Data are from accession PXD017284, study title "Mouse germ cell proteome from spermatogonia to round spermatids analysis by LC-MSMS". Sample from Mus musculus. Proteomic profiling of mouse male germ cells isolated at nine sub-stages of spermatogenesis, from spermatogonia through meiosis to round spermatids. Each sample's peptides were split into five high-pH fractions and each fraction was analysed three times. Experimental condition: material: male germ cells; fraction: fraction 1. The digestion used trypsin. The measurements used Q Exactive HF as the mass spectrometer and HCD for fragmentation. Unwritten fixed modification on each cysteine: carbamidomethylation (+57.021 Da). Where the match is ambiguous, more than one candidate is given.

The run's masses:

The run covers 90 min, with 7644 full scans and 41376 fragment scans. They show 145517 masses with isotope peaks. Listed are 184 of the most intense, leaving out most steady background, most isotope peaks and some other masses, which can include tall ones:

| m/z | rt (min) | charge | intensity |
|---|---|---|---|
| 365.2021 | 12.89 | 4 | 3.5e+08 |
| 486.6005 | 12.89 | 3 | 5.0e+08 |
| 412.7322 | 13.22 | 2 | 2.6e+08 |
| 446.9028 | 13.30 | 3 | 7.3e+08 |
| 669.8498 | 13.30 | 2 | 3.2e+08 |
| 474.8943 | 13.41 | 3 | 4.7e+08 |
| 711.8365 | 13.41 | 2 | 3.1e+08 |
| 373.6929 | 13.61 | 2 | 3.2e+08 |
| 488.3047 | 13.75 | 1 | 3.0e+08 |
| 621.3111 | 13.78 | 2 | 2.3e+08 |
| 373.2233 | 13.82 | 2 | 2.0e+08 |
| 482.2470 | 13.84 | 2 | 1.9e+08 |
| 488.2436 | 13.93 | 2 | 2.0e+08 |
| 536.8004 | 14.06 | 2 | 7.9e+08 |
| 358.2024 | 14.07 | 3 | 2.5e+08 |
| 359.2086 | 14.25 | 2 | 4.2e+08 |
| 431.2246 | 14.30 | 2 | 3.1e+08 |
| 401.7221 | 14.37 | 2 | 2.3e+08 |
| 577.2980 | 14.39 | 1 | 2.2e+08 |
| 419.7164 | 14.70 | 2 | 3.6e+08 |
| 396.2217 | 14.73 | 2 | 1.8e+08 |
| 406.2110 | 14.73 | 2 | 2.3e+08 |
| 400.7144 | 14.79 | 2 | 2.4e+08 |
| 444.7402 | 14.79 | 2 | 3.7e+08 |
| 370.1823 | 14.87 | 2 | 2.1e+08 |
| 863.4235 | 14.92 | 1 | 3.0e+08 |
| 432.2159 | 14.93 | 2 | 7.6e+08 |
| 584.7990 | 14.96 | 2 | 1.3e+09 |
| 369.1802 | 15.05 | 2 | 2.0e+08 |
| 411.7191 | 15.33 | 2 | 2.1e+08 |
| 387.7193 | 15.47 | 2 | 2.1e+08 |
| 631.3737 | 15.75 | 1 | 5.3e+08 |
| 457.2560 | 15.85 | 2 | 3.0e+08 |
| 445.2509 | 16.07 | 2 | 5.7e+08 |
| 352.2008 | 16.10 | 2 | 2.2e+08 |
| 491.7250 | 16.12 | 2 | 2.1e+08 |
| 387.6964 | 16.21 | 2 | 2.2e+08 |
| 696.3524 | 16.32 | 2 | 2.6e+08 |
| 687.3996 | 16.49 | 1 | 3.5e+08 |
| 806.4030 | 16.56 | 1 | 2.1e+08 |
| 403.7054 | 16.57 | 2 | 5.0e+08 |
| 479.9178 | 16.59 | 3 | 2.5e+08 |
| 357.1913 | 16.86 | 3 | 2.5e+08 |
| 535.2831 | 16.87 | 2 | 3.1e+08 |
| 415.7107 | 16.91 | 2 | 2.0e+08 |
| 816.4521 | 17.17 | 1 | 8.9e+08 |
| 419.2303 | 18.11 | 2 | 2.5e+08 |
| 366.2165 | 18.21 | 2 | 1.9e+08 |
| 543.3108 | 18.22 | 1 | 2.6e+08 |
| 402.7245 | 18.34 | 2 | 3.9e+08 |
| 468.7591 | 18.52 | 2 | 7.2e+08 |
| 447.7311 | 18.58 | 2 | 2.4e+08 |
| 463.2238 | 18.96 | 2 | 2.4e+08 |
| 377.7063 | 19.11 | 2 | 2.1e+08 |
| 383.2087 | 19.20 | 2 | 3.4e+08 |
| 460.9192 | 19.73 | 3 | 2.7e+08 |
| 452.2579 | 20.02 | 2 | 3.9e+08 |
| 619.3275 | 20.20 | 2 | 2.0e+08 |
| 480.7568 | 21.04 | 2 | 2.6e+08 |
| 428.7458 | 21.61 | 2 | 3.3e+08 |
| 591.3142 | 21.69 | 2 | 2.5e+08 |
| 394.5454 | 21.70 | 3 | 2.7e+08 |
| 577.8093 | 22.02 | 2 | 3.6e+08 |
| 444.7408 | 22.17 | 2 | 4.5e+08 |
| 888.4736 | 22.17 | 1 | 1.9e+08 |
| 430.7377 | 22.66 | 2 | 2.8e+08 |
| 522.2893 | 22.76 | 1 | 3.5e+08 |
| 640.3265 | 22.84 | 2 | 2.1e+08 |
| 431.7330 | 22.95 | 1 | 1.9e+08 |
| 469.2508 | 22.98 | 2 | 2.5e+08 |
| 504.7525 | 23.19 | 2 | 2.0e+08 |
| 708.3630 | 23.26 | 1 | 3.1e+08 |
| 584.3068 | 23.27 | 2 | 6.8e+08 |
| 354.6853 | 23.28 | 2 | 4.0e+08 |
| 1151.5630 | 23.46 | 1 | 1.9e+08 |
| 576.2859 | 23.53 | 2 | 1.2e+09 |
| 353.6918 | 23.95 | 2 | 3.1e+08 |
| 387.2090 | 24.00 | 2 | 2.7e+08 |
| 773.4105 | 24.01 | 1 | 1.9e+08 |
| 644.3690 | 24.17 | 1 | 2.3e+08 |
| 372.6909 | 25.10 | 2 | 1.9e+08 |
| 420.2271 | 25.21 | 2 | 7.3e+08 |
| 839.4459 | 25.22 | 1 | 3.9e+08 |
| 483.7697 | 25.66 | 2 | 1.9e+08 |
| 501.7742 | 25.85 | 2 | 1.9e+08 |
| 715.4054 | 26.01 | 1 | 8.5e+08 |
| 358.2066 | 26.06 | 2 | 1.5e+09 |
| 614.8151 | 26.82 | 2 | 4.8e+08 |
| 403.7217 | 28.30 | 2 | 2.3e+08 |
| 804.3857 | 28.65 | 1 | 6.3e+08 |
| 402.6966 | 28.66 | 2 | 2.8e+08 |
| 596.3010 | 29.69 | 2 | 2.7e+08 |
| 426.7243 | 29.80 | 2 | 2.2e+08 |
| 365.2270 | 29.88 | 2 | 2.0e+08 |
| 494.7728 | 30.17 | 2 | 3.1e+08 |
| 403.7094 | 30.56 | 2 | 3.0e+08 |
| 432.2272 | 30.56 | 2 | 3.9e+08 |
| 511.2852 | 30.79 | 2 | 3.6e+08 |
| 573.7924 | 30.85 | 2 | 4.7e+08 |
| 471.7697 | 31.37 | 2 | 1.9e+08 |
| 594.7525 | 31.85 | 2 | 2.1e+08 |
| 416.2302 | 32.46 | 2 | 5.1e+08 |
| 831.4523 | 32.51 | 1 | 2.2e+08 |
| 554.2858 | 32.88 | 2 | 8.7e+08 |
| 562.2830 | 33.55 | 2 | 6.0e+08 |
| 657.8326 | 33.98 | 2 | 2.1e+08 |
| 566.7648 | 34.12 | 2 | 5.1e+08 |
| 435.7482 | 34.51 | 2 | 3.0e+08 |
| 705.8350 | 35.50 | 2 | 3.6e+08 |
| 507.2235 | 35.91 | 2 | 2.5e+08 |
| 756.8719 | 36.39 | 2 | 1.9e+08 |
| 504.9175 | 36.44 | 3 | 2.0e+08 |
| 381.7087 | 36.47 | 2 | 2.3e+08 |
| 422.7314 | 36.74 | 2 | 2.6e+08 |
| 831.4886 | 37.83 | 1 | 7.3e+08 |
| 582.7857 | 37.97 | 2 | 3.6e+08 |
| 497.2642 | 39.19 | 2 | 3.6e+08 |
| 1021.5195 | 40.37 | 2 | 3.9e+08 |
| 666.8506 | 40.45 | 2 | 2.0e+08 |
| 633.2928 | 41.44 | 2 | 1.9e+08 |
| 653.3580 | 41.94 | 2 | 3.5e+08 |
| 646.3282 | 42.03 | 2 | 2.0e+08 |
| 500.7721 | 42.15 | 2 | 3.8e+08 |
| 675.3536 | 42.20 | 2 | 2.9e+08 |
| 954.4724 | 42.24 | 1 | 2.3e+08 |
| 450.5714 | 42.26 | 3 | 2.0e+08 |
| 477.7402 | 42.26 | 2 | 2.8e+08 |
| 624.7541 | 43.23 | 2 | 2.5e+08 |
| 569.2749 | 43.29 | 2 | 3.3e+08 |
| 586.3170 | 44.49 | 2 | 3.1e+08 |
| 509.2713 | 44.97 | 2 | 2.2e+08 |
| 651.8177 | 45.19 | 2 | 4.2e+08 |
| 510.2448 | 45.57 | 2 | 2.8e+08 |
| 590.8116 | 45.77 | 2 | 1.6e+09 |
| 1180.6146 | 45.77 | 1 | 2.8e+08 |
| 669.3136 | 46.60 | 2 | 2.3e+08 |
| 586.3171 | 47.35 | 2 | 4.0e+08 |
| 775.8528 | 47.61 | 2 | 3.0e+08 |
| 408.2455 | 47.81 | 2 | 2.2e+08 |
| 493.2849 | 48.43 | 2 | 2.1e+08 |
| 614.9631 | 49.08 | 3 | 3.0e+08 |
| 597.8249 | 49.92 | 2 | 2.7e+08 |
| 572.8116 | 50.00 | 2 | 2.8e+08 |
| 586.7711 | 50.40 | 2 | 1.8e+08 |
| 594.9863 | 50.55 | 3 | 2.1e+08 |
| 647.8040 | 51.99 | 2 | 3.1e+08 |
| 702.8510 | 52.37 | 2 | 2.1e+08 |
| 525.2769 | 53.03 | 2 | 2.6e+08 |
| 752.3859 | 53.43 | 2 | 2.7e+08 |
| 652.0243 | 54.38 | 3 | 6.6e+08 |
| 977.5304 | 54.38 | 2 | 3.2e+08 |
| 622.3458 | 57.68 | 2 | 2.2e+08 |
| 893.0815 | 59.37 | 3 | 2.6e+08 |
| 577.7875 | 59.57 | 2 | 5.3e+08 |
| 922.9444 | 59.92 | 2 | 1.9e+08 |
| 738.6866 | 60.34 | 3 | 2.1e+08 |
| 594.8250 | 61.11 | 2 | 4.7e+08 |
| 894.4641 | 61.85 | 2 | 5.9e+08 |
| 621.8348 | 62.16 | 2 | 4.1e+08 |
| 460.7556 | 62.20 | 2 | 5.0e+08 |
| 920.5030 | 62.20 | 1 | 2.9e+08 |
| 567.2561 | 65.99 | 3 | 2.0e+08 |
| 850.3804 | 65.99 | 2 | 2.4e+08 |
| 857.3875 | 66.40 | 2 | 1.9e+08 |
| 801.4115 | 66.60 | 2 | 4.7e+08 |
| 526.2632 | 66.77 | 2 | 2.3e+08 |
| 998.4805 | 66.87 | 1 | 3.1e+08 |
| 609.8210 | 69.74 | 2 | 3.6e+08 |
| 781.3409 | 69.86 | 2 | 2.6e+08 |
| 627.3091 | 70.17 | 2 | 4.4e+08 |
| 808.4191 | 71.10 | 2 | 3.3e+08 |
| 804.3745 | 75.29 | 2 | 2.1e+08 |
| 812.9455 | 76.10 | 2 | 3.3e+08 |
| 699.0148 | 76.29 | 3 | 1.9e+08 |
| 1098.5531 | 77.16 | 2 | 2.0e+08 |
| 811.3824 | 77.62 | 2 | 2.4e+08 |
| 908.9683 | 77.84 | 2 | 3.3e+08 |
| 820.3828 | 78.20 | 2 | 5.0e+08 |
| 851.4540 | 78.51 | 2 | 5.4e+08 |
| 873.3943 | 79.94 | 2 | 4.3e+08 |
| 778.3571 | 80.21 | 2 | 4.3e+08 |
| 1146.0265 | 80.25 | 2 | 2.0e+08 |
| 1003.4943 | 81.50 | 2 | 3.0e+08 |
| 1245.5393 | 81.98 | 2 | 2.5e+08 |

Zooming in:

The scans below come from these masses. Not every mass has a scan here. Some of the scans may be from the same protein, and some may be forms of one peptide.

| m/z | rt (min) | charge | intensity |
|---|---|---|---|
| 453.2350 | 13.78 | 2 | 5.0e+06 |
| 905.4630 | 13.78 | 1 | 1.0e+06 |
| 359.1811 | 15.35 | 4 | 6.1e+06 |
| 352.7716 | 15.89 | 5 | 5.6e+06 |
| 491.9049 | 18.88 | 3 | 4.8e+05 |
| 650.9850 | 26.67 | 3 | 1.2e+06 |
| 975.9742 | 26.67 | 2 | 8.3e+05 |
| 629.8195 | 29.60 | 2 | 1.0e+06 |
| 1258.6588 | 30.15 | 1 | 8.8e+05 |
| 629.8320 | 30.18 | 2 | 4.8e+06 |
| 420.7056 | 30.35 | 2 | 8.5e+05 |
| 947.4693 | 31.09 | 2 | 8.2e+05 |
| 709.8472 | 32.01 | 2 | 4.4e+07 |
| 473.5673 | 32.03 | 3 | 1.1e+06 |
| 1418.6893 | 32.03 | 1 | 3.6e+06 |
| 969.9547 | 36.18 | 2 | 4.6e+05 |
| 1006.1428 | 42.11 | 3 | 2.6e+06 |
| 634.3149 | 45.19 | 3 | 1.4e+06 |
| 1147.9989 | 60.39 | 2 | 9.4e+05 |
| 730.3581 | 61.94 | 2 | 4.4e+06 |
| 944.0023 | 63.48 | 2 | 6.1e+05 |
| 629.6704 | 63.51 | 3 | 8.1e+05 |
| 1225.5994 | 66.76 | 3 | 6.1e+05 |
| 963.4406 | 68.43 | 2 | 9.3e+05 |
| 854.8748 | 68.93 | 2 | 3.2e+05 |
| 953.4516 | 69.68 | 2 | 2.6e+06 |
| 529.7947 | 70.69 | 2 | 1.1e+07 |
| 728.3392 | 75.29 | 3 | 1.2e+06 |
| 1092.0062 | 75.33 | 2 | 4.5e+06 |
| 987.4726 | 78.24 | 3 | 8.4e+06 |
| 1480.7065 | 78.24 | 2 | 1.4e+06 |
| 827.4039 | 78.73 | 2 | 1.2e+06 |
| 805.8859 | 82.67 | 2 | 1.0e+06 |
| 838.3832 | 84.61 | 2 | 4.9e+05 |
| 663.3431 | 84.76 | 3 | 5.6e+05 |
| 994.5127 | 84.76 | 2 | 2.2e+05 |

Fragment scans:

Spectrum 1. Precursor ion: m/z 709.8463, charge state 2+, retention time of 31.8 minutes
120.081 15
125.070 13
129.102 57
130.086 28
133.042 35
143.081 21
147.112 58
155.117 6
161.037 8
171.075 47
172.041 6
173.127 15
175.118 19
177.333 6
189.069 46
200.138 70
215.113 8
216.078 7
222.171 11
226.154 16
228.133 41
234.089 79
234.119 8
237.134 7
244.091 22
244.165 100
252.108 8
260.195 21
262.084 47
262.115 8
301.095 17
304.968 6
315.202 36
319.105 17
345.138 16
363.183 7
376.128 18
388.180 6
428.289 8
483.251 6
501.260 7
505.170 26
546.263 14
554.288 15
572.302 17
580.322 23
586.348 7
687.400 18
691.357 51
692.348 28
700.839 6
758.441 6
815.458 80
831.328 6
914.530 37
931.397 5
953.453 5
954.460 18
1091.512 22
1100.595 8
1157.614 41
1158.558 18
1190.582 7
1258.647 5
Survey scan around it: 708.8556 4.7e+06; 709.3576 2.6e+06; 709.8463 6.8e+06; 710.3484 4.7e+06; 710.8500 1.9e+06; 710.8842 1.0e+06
Ranking:
1) CTGGEVGATSALAPK (secure, 99%)
Source protein: Large ribosomal subunit protein uL11 (Rpl12, P35979)
Ion assignments:
y1: 147.11
y2: 244.17
y3: 315.20
y4: 428.29
y6: 586.35
y7: 687.40
y8: 758.44
y9: 815.46
y10: 914.53
y12: 1100.60
y13: 1157.61
y14: 1258.65
b2: 262.08
b3: 319.11
b4: 376.13
b5: 505.17
y1-18: 129.10
y1-17: 130.09
y2-18: 226.15
b3-18: 301.10
a1: 133.04
a2: 234.09
precursor-18^2: 700.84
internal VGA: 228.13
internal GGE: 244.09
internal TGGE: 345.14

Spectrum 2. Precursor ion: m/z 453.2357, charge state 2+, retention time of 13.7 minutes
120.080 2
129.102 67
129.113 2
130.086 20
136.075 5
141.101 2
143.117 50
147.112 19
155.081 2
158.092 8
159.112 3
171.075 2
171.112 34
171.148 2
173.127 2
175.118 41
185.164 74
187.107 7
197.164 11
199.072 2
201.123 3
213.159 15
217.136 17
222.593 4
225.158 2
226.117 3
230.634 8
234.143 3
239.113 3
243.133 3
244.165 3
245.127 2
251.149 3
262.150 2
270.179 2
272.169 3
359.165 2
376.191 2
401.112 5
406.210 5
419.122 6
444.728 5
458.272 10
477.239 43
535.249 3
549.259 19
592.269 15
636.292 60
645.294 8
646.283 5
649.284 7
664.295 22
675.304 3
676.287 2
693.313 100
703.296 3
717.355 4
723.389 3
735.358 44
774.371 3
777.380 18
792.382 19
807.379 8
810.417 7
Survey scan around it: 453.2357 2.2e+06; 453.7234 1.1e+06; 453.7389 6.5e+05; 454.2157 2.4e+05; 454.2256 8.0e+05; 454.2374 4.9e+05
Ranking:
1) IVTDTNSR (secure, 99%)
Source protein: Rho GTPase-activating protein 17 (Arhgap17, Q3UIA2)
Ion assignments:
y1: 175.12
y2: 262.15
y3: 376.19
y4: 477.24
y5: 592.27
y6: 693.31
y7: 792.38
b2: 213.16
y1-17: 158.09
y2-17: 245.13
y3-17: 359.17
y6-18: 675.30
y6-17: 676.29
y7-18: 774.37
a2: 185.16
precursor-17^2: 444.73
imm. R: 129.11

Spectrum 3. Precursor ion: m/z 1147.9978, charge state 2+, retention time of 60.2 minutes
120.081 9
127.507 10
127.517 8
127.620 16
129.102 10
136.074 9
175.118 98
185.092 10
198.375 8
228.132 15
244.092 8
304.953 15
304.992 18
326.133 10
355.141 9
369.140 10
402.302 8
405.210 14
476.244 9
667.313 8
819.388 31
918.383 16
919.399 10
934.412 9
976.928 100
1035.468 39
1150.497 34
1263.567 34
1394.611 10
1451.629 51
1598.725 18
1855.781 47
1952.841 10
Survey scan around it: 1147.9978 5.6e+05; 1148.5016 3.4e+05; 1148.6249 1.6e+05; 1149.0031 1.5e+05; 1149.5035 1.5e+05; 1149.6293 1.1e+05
Ranking:
1) VQDPPCFGMLDTDQSQATER (secure, 99%)
Source protein: Spermatogenesis- and oogenesis-specific basic helix-loop-helix-containing protein 1 (Sohlh1, Q6IUP1)
Ion assignments:
y1: 175.12
y3: 405.21
y4: 476.24
y7: 819.39
y8: 934.41
y9: 1035.47
y10: 1150.50
y11: 1263.57
y12: 1394.61
y13: 1451.63
y14: 1598.73
y16: 1855.78
y17: 1952.84
y17^2: 976.93
b2: 228.13
y16-18^2: 919.40
b3-17: 326.13
internal QD: 244.09
internal PPC: 355.14
imm. F: 120.08

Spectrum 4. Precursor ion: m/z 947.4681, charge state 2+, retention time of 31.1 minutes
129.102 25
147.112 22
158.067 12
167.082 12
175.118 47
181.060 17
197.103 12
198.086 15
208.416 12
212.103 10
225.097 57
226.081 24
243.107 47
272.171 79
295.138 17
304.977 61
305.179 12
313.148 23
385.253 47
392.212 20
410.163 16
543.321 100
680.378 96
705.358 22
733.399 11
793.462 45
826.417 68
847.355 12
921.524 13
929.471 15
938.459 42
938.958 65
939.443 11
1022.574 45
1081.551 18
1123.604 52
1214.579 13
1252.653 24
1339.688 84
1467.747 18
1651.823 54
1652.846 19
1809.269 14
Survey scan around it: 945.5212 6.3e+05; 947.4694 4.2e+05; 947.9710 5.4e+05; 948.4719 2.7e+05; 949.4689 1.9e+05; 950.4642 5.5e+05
Ranking:
1) QNPSQSETTQLHGTLPR (favoured, 75%)
2) QNPSQSETTQLHGTIPR (outside chance, 25%)
Source protein: Rho GTPase-activating protein 17 (Arhgap17, Q3UIA2)
Ion assignments under the best match:
y1: 175.12
y2: 272.17
y3: 385.25
y5: 543.32
y6: 680.38
y7: 793.46
y8: 921.52
y9: 1022.57
y10: 1123.60
y11: 1252.65
y12: 1339.69
y13: 1467.75
y15: 1651.82
y15^2: 826.42
b2: 243.11
b2-18: 225.10
b2-17: 226.08
b4-17: 410.16
precursor-18^2: 938.46
precursor-17^2: 938.96
internal NP: 212.10
internal PSQ-18: 295.14
internal PSQ: 313.15

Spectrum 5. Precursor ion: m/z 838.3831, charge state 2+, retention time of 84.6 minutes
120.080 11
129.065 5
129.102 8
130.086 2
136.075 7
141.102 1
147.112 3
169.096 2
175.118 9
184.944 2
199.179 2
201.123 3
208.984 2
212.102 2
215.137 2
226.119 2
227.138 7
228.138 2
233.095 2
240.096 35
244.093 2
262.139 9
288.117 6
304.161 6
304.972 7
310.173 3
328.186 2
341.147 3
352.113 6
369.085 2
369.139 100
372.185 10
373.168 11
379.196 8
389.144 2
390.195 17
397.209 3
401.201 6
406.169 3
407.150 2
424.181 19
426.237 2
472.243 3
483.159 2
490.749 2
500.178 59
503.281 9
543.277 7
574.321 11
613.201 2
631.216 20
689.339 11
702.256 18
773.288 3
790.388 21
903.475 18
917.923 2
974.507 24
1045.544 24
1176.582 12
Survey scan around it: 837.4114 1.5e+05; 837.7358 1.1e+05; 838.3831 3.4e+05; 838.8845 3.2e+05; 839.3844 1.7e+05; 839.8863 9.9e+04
Ranking:
1) [-17.0265]-QQEMMAALTDAIQDK (secure, 99%)
Source protein: Stalled ribosome sensor GCN1 (Gcn1, E9PVA8)
Ion assignments:
y1: 147.11
y2: 262.14
y3: 390.20
y4: 503.28
y5: 574.32
y6: 689.34
y7: 790.39
y8: 903.48
y9: 974.51
y10: 1045.54
y11: 1176.58
b2: 240.10
b3: 369.14
b4: 500.18
b5: 631.22
b6: 702.26
b7: 773.29
y1-18: 129.10
y1-17: 130.09
y3-18: 372.19
y3-17: 373.17
b3-17: 352.11
b4-17: 483.16
b5-18: 613.20
a2: 212.10
a3: 341.15
internal LT: 215.14
internal QD: 244.09
internal TDA: 288.12
internal QEM: 389.14
internal ALTD: 401.20

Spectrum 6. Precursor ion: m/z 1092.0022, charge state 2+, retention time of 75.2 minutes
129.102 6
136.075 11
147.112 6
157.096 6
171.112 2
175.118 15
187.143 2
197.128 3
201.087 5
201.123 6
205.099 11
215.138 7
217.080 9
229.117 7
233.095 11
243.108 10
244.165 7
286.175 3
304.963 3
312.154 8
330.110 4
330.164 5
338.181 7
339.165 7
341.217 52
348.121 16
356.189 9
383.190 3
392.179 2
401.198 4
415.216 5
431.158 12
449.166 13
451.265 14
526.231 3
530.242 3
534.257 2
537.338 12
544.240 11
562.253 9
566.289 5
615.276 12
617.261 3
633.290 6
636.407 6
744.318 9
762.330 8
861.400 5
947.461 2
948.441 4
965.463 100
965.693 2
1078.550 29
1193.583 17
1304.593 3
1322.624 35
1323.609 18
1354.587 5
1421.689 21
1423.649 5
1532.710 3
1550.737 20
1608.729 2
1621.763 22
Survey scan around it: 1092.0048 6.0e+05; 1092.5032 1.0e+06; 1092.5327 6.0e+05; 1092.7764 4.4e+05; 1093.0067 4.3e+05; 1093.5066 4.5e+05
Ranking:
1) TMDTLAEVEDIPSSQDLYR (secure, 99%)
Source protein: Dynein axonemal assembly factor 5 (Dnaaf5, B9EJR8)
Ion assignments:
y1: 175.12
y2: 338.18
y3: 451.27
y4: 566.29
y8: 965.46
y9: 1078.55
y10: 1193.58
y11: 1322.62
y12: 1421.69
y13: 1550.74
y14: 1621.76
b2: 233.10
b3: 348.12
b4: 449.17
b5: 562.25
b6: 633.29
b7: 762.33
b8: 861.40
y8-18: 947.46
y8-17: 948.44
y13-18: 1532.71
b3-18: 330.11
b4-18: 431.16
b5-18: 544.24
b6-18: 615.28
b7-18: 744.32
a2: 205.10
a5: 534.26
internal TL-28: 187.14
internal TL-18: 197.13
internal AE: 201.09
internal EV-28: 201.12
internal TL: 215.14
internal DT: 217.08
internal EV: 229.12
internal TLA: 286.18
internal DTL-18: 312.15
internal DTL: 330.16
internal DLY: 392.18
internal TLAE: 415.22
imm. Y: 136.08

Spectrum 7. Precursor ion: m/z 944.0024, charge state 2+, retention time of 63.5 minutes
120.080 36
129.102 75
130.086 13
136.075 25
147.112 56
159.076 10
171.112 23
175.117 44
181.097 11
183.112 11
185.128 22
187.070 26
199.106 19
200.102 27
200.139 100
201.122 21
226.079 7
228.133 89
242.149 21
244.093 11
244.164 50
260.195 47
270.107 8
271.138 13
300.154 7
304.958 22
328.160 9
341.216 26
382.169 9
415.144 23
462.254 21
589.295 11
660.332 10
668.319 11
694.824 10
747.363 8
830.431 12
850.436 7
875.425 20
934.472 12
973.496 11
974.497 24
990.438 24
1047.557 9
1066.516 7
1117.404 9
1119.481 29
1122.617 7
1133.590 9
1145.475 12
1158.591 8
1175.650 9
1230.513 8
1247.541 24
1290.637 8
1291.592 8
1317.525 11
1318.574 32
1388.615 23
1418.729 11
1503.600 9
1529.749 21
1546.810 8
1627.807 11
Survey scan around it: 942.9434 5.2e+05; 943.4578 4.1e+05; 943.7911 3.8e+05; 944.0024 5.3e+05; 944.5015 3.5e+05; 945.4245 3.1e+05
Ranking:
1) NIIQQDKLETLESDIK (secure, 99%)
Source protein: Phosphatidylinositol 4-phosphate 3-kinase C2 domain-containing subunit alpha (Pik3c2a, Q61194)
Ion assignments:
y1: 147.11
y2: 260.20
y4: 462.25
y8: 934.47
y9: 1047.56
y10: 1175.65
y12: 1418.73
b2: 228.13
b3: 341.22
b14: 1627.81
y1-18: 129.10
y1-17: 130.09
y13-17: 1529.75
a2: 200.14

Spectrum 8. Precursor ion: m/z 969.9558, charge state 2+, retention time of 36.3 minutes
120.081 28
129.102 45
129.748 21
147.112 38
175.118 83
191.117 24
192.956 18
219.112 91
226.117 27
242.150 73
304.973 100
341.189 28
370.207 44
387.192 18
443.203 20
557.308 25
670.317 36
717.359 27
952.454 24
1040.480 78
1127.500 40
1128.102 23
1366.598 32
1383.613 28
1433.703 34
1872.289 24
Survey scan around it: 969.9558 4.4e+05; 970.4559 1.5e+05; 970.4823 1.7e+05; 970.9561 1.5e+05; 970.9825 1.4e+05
Ranking:
1) IQQWQQSPCIAEEHGK (secure, 99%)
Source protein: CXXC-type zinc finger protein 1 (Cxxc1, Q9CWW7)
Ion assignments:
y1: 147.11
y3: 341.19
y6: 670.32
y9: 1040.48
y10: 1127.50
y12: 1383.61
b2: 242.15
b3: 370.21
y1-18: 129.10
y12-17: 1366.60
internal QQW: 443.20

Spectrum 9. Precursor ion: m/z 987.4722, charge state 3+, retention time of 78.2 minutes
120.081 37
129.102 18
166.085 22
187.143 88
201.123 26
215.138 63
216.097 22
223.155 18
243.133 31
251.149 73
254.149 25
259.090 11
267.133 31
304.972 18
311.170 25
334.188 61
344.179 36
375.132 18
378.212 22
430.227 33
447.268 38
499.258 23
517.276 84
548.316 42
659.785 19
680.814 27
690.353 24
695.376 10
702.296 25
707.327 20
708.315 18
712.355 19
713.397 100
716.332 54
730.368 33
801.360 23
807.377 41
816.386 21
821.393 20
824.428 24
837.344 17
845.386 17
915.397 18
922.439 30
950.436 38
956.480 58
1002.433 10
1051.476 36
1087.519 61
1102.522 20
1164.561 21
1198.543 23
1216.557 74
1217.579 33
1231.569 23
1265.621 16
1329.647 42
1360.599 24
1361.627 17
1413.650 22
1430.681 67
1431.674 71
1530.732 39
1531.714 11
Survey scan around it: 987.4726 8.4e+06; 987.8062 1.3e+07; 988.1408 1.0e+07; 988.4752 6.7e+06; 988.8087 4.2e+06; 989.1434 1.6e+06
Ranking:
1) LSQTSNVDKEEEAVTIEMNEPVHLTF (secure, 99%)
Source protein: Proliferating cell nuclear antigen (Pcna, P17918)
Ion assignments:
y1: 166.09
y2: 267.13
y4: 517.28
y6: 713.40
y8: 956.48
y9: 1087.52
y10: 1216.56
y11: 1329.65
y12: 1430.68
b2: 201.12
b4: 430.23
b7: 730.37
b8: 845.39
b10: 1102.52
b11: 1231.57
b12: 1360.60
b12^2: 680.81
b13: 1431.67
b13^2: 716.33
b14: 1530.73
b15^2: 816.39
y6-18: 695.38
y7-18: 824.43
y10-18: 1198.54
b3-18: 311.17
b5-18: 499.26
b7-18: 712.36
b13-18: 1413.65
b13-18^2: 707.33
b15-18^2: 807.38
b19-17^2: 1051.48
internal TI-28: 187.14
internal TI: 215.14
internal SQ: 216.10
internal HL-28: 223.16
internal IE: 243.13
internal HL: 251.15
internal EE: 259.09
internal PVH: 334.19
internal TIE: 344.18
internal EMN: 375.13
internal PVHL: 447.27
internal PVHLT: 548.32
imm. F: 120.08

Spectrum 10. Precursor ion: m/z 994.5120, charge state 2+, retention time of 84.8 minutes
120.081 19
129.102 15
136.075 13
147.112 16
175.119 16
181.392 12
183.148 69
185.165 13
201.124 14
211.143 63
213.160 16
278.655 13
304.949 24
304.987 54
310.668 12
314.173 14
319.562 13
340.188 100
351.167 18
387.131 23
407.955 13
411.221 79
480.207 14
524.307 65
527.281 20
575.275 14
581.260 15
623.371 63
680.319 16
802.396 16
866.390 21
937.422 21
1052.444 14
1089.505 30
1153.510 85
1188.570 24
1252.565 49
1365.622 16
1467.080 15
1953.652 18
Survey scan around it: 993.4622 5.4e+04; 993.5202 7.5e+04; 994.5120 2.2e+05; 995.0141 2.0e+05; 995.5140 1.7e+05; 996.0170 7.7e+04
Ranking:
1) VLPLEALVTDAGEVTEM[+15.9949]GK (secure, 99%)
Source protein: Stalled ribosome sensor GCN1 (Gcn1, E9PVA8)
Ion assignments:
y1: 147.11
y3: 351.17
y4: 480.21
y5: 581.26
y6: 680.32
y8: 866.39
y9: 937.42
y10: 1052.44
y11: 1153.51
y12: 1252.57
y13: 1365.62
b2: 213.16
b6: 623.37
y1-18: 129.10
y11-64: 1089.51
y12-64: 1188.57
a2: 185.17
internal PLEA: 411.22
internal PLEAL: 524.31

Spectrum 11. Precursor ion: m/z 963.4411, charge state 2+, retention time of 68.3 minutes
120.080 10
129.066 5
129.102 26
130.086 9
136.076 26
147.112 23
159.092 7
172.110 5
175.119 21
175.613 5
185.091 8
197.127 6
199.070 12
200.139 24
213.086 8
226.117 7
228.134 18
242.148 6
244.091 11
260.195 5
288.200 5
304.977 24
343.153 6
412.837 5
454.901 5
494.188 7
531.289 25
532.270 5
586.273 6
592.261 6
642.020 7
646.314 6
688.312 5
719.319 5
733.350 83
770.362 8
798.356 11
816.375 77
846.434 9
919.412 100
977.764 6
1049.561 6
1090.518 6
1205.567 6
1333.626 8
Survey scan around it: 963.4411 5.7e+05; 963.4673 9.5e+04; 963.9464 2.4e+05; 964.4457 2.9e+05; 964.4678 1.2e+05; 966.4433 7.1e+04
Ranking:
1) YSNEVQDMILSN[+0.9840]AVADR (probable, 95%)
Source protein: Stalled ribosome sensor GCN1 (Gcn1, E9PVA8)
Ion assignments:
y1: 175.12
y5: 531.29
y6: 646.31
y7: 733.35
y8: 846.43
y11: 1205.57
y12: 1333.63
b4: 494.19
internal AVA: 242.15
imm. Y: 136.08

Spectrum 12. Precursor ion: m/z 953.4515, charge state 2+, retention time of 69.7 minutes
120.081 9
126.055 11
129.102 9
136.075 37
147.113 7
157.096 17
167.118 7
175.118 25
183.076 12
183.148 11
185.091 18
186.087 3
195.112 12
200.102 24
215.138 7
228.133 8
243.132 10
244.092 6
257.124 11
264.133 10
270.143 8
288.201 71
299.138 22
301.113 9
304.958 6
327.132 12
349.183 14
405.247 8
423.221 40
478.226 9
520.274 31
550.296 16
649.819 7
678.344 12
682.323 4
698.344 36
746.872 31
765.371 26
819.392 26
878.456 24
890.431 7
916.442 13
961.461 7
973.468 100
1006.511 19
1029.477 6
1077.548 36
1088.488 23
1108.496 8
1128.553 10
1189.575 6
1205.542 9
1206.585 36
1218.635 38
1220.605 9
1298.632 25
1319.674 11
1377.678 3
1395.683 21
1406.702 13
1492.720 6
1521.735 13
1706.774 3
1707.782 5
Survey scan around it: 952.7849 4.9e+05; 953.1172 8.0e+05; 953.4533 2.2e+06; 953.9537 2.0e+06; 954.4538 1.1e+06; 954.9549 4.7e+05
Ranking:
1) AQGQDSLEAQLSSLESSR (secure, 99%)
Source protein: Histone-lysine N-methyltransferase 2A (Kmt2a, P55200)
Ion assignments:
y1: 175.12
y3: 349.18
y4: 478.23
y6: 678.34
y7: 765.37
y8: 878.46
y9: 1006.51
y10: 1077.55
y11: 1206.59
y12: 1319.67
y13: 1406.70
y14: 1521.74
b2: 200.10
b3: 257.12
y11-17: 1189.58
b2-17: 183.08
internal GQD: 301.11

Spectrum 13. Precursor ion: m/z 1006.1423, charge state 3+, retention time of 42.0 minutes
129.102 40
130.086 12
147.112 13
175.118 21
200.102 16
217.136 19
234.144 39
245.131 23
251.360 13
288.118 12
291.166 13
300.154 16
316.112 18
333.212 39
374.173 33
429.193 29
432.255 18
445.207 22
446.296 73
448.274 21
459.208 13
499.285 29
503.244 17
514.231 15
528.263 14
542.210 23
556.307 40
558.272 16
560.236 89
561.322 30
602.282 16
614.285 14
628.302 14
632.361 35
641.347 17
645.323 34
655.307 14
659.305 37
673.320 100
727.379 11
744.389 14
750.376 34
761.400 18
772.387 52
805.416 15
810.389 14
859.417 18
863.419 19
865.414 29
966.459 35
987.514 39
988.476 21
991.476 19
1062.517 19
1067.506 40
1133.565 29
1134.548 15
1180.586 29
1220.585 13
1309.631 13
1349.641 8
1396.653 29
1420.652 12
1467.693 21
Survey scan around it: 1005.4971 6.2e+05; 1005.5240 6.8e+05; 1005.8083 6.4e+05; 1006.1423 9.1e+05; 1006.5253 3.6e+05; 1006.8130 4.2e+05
Ranking: none found

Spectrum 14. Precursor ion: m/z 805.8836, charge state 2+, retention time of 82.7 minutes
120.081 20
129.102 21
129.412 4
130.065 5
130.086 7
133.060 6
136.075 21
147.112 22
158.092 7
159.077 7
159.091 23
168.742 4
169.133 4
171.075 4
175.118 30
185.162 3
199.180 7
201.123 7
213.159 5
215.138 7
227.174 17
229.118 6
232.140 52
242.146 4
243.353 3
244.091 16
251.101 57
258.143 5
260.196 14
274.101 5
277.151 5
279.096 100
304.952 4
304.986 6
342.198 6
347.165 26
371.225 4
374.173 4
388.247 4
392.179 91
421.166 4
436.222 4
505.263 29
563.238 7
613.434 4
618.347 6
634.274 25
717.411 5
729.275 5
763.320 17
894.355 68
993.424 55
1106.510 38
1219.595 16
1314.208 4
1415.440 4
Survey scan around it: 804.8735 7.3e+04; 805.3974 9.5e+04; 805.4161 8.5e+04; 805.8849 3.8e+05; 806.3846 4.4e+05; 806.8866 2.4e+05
Ranking:
1) DYLLLVMEATDDGR (secure, 99%)
Source protein: Adipocyte plasma membrane-associated protein (Apmap, Q9D7N9)
Ion assignments:
y1: 175.12
y2: 232.14
y3: 347.17
y5: 563.24
y6: 634.27
y7: 763.32
y8: 894.36
y9: 993.42
y10: 1106.51
y11: 1219.60
b2: 279.10
b3: 392.18
b4: 505.26
b5: 618.35
b6: 717.41
y1-17: 158.09
b3-18: 374.17
a2: 251.10
internal LV-28: 185.16
internal LL-28: 199.18
internal LV: 213.16
internal LL: 227.17
internal YL: 277.15
imm. Y: 136.08

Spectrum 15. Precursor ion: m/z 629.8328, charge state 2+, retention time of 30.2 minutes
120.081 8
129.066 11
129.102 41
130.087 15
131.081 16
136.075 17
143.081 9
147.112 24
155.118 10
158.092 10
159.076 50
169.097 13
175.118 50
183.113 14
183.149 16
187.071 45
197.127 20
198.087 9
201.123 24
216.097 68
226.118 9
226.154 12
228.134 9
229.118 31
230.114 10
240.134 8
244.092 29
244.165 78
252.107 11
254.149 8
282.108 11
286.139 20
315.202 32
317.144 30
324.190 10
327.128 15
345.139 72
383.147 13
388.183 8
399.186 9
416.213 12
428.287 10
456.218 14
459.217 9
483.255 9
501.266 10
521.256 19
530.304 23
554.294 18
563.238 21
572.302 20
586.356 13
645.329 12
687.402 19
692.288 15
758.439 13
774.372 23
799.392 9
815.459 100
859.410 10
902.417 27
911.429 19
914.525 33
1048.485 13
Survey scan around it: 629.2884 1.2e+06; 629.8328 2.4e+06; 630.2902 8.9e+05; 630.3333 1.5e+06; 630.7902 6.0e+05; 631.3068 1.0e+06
Relative to scan 1, this peptide measures about 160.03 Da lighter. The peaks in common include that scan's y2, y3, y4, y6, y7, y8, y9 and y10. Moved by the same mass: scan 1's b3 to 159.08 (b2 here), b4 to 216.10 (b3 here), b5 to 345.14 (b4 here).
Ranking:
1) TGGEVGATSALAPK (secure, 99%)
Source protein: Large ribosomal subunit protein uL11 (Rpl12, P35979)
Ion assignments:
y1: 147.11
y2: 244.17
y3: 315.20
y4: 428.29
y6: 586.36
y7: 687.40
y8: 758.44
y9: 815.46
y10: 914.53
b2: 159.08
b3: 216.10
b4: 345.14
y1-18: 129.10
y1-17: 130.09
y2-18: 226.15
b3-18: 198.09
b4-18: 327.13
a2: 131.08
a4: 317.14
internal GA: 129.07
internal AP: 169.10
internal GE: 187.07
internal EV-28: 201.12
internal VGA: 228.13
internal EV: 229.12
internal GAT: 230.11
internal GGE: 244.09
internal GEV: 286.14

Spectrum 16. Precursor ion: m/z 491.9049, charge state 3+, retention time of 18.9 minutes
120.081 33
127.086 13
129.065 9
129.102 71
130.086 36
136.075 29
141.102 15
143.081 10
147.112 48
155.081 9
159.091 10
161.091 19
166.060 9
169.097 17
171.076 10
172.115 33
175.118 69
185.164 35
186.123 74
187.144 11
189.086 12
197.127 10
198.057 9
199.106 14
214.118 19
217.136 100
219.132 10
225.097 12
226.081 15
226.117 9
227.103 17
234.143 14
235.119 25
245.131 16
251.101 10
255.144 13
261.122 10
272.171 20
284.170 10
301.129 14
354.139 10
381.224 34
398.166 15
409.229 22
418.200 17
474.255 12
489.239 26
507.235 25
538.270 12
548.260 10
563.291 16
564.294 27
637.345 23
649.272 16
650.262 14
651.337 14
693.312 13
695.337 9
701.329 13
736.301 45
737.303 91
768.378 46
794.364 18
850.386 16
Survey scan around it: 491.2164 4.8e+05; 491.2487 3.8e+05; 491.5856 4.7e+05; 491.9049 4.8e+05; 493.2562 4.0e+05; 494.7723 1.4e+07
Ranking: no reliable match

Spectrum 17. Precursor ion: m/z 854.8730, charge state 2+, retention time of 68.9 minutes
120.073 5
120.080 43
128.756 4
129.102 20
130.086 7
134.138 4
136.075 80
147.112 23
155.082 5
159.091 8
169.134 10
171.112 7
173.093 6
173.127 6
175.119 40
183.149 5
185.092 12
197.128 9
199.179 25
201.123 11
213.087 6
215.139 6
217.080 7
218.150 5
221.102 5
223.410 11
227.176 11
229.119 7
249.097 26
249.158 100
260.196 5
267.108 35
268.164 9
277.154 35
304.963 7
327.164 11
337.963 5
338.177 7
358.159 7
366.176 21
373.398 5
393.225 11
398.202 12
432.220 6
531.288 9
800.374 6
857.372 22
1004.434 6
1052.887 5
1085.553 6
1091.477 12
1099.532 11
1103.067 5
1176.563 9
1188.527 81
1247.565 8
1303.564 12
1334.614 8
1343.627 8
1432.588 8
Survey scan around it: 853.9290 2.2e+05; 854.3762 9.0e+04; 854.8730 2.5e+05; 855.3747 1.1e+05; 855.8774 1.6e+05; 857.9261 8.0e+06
Ranking:
1) YIEDPSFGYEDFAR (secure, 99%)
Source protein: Sestrin-3 (Sesn3, Q9CYP7)
Ion assignments:
y1: 175.12
y3: 393.23
y7: 857.37
y8: 1004.43
y9: 1091.48
y10: 1188.53
y11: 1303.56
y12: 1432.59
b2: 277.15
a2: 249.16
internal PS: 185.09
internal DP: 213.09
internal IED: 358.16
imm. F: 120.08
imm. Y: 136.08

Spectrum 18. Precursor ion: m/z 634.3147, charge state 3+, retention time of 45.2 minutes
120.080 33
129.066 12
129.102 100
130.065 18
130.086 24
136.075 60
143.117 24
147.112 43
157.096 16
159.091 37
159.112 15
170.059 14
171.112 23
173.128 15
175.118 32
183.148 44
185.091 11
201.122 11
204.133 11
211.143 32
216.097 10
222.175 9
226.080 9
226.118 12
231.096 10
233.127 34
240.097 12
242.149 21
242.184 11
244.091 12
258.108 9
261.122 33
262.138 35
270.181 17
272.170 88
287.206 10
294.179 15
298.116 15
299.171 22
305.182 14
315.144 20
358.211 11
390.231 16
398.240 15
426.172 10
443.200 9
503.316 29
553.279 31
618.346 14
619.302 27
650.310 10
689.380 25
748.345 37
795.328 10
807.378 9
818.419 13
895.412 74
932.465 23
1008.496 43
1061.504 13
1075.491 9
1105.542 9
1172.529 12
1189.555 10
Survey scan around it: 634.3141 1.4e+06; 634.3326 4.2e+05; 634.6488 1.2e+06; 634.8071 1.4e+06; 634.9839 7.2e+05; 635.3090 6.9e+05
Ranking:
1) VGLQWQQENEADLKDK (secure, 99%)
Source protein: Dynein axonemal assembly factor 5 (Dnaaf5, B9EJR8)
Ion assignments:
y1: 147.11
y2: 262.14
y3: 390.23
y4: 503.32
y5: 618.35
y6: 689.38
y7: 818.42
y8: 932.47
y9: 1061.50
y10: 1189.56
b2: 157.10
b3: 270.18
b4: 398.24
y1-17: 130.09
y10-17: 1172.53
y11-18^2: 650.31
y13-18^2: 807.38
a2: 129.10
a3: 242.18
internal GLQ: 299.17
internal QWQ: 443.20
imm. W: 159.09
Apparently also in the isolation window: YPLFEGQETGK (2+, m/z 634.81): y2 204.13, b2 261.12, y3 305.18, y6 619.30, y7 748.35, y8 895.41, y9 1008.50, y10 1105.54

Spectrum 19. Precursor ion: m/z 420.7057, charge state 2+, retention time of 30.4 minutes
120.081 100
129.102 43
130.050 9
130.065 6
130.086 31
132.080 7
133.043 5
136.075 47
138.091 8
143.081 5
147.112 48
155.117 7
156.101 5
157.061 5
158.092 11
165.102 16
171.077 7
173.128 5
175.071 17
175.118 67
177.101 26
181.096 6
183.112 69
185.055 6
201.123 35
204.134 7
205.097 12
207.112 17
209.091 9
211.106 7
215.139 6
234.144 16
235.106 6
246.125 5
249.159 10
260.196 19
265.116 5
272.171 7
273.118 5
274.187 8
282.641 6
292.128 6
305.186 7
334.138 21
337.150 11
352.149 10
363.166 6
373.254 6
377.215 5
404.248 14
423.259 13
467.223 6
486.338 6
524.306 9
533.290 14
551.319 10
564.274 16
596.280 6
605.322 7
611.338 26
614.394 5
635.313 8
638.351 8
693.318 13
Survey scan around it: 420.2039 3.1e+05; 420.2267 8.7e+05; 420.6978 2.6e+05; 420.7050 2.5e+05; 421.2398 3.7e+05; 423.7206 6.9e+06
Ranking:
1) DSSFGLSK (secure, 99%)
Source protein: Phosphatidylinositol 4-phosphate 3-kinase C2 domain-containing subunit alpha (Pik3c2a, Q61194)
Ion assignments:
y1: 147.11
y2: 234.14
y4: 404.25
y5: 551.32
y6: 638.35
y1-18: 129.10
y1-17: 130.09
b2-18: 185.06
a2: 175.07
internal SFG: 292.13
imm. F: 120.08

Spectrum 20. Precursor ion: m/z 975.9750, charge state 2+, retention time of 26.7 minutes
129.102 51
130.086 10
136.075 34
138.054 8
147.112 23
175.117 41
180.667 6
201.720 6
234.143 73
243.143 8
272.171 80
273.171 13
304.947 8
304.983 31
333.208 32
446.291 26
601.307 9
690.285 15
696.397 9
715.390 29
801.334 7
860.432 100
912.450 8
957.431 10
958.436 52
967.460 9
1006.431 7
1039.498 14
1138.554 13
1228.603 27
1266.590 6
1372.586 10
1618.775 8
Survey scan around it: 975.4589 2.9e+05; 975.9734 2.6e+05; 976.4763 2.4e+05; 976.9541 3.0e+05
Ranking:
1) KNAENQQVNNDSYLVSK (secure, 99%)
Source protein: Large subunit GTPase 1 homolog (Lsg1, Q3UM18)
Ion assignments:
y1: 147.11
y2: 234.14
y3: 333.21
y4: 446.29
y6: 696.40
y9: 1039.50
y10: 1138.55
b2: 243.14
b8: 912.45
b14: 1618.78
y1-18: 129.10
y1-17: 130.09
precursor-17^2: 967.46
imm. Y: 136.08

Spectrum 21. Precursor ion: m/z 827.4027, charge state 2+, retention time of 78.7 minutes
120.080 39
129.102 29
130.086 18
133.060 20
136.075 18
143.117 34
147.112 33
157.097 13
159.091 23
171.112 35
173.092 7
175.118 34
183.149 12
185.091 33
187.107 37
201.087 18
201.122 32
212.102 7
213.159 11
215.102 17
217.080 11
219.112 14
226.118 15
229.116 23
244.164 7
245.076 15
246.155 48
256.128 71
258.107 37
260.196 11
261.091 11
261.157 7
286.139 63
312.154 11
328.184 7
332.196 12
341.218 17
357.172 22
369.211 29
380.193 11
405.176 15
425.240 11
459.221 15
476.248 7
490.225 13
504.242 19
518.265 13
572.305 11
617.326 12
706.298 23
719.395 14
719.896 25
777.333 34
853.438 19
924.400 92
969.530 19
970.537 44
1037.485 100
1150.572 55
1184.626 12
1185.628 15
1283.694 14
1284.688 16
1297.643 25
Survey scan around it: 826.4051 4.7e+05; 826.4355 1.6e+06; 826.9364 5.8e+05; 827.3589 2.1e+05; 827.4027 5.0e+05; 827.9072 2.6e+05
Ranking:
1) VGEAFIIFATDEDAR (secure, 99%)
Source protein: RNA-binding protein 12B-A (Rbm12b1, Q80YR9) (or a close relative)
Ion assignments:
y1: 175.12
y2: 246.16
y4: 490.23
y6: 706.30
y7: 777.33
y8: 924.40
y9: 1037.49
y10: 1150.57
y11: 1297.64
b2: 157.10
b3: 286.14
b4: 357.17
b5: 504.24
b6: 617.33
a2: 129.10
a5: 476.25
internal AT: 173.09
internal EA: 201.09
internal TD: 217.08
internal AF: 219.11
internal DE: 245.08
internal GEA: 258.11
internal FI: 261.16
internal AFI: 332.20
internal GEAF: 405.18
imm. F: 120.08

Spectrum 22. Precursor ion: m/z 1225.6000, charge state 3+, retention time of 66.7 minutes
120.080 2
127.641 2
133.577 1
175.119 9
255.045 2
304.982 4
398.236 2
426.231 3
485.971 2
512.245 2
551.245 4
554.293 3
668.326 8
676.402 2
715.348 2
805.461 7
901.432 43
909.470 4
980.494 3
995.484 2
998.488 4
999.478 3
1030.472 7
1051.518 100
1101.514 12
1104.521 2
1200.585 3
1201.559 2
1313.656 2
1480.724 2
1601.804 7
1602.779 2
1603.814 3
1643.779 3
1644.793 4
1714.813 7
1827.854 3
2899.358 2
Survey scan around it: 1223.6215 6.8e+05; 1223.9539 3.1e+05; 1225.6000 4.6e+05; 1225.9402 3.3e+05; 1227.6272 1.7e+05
Ranking: not identified

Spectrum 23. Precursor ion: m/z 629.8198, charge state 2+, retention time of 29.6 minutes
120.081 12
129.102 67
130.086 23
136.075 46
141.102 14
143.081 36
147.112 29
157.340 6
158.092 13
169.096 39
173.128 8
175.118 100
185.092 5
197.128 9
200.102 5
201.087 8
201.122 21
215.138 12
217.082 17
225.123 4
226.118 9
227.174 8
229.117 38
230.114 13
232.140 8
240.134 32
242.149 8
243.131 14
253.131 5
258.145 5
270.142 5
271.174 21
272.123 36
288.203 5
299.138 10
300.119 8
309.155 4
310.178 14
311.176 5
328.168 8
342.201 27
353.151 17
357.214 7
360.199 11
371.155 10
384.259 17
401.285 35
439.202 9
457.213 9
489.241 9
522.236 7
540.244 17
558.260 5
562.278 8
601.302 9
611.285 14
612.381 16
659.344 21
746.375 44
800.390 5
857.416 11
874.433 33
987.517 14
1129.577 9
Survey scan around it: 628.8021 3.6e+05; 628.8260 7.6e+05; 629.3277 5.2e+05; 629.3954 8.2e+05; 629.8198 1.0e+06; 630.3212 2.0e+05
Ranking:
1) AAELQSGLEANR (secure, 99%)
Source protein: Centrosomal protein of 57 kDa (Cep57, Q8CEE0)
Ion assignments:
y1: 175.12
y3: 360.20
y4: 489.24
y6: 659.34
y7: 746.38
y8: 874.43
y9: 987.52
b2: 143.08
b3: 272.12
y1-17: 158.09
internal SGL-18: 240.13
internal SGL: 258.15

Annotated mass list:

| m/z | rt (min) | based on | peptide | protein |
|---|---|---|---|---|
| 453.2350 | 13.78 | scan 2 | IVTDTNSR | Arhgap17 |
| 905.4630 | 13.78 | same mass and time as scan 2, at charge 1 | IVTDTNSR | Arhgap17 |
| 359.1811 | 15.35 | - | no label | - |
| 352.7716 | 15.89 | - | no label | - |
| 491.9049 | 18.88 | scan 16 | no label | - |
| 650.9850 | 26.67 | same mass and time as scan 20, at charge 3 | KNAENQQVNNDSYLVSK | Lsg1 |
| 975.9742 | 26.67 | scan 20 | KNAENQQVNNDSYLVSK | Lsg1 |
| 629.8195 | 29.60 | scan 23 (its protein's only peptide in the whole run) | AAELQSGLEANR | Cep57 (rests on one peptide) |
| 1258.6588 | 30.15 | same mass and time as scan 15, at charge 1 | TGGEVGATSALAPK | Rpl12 |
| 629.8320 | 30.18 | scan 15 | TGGEVGATSALAPK | Rpl12 |
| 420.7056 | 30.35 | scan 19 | DSSFGLSK | Pik3c2a |
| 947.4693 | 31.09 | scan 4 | QNPSQSETTQLHGTLPR (I or L uncertain) | Arhgap17 |
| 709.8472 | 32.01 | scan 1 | CTGGEVGATSALAPK | Rpl12 |
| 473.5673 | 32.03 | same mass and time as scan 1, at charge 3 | CTGGEVGATSALAPK | Rpl12 |
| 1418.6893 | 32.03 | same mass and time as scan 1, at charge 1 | CTGGEVGATSALAPK | Rpl12 |
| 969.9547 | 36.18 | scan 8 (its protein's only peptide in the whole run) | IQQWQQSPCIAEEHGK | Cxxc1 (rests on one peptide) |
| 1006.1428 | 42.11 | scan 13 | no label | - |
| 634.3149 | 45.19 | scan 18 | VGLQWQQENEADLKDK | Dnaaf5 |
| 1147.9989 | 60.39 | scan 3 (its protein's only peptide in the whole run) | VQDPPCFGMLDTDQSQATER | Sohlh1 (rests on one peptide) |
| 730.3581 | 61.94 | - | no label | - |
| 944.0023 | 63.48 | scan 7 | NIIQQDKLETLESDIK | Pik3c2a |
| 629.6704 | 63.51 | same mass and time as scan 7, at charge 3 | NIIQQDKLETLESDIK | Pik3c2a |
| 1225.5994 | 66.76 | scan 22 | no label | - |
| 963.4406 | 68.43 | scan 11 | YSNEVQDMILSN[+0.9840]AVADR | Gcn1 |
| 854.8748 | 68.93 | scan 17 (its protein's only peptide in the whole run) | YIEDPSFGYEDFAR | Sesn3 (rests on one peptide) |
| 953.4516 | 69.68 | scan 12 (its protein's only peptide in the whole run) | AQGQDSLEAQLSSLESSR | Kmt2a (rests on one peptide) |
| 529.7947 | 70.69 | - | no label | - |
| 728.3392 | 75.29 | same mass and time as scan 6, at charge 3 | TMDTLAEVEDIPSSQDLYR | Dnaaf5 |
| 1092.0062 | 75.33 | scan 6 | TMDTLAEVEDIPSSQDLYR | Dnaaf5 |
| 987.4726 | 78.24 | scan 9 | LSQTSNVDKEEEAVTIEMNEPVHLTF | Pcna |
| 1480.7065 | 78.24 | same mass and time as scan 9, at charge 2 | LSQTSNVDKEEEAVTIEMNEPVHLTF | Pcna |
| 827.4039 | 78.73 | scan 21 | VGEAFIIFATDEDAR | Rbm12b1 (or a close relative) |
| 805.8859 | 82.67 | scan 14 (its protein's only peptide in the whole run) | DYLLLVMEATDDGR | Apmap (rests on one peptide) |
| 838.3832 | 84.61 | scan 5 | [-17.0265]-QQEMMAALTDAIQDK | Gcn1 |
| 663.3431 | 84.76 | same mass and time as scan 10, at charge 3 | VLPLEALVTDAGEVTEM[+15.9949]GK | Gcn1 |
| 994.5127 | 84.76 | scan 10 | VLPLEALVTDAGEVTEM[+15.9949]GK | Gcn1 |

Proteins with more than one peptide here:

- Scans 1 and 15: 2 peptides of Large ribosomal subunit protein uL11 (Rpl12, P35979). These scans cover residues 17-31 of its 165 residues.
- Scans 2 and 4: 2 peptides of Rho GTPase-activating protein 17 (Arhgap17, Q3UIA2). These scans cover residues 746-762 and 801-808 of its 846 residues.
- Scans 5, 10 and 11: 3 peptides of Stalled ribosome sensor GCN1 (Gcn1, E9PVA8). These scans cover residues 617-635, 1415-1429 and 2505-2521 of its 2671 residues.
- Scans 6 and 18: 2 peptides of Dynein axonemal assembly factor 5 (Dnaaf5, B9EJR8). These scans cover residues 310-325 and 540-558 of its 853 residues.
- Scans 7 and 19: 2 peptides of Phosphatidylinositol 4-phosphate 3-kinase C2 domain-containing subunit alpha (Pik3c2a, Q61194). These scans cover residues 857-872 and 882-889 of its 1686 residues.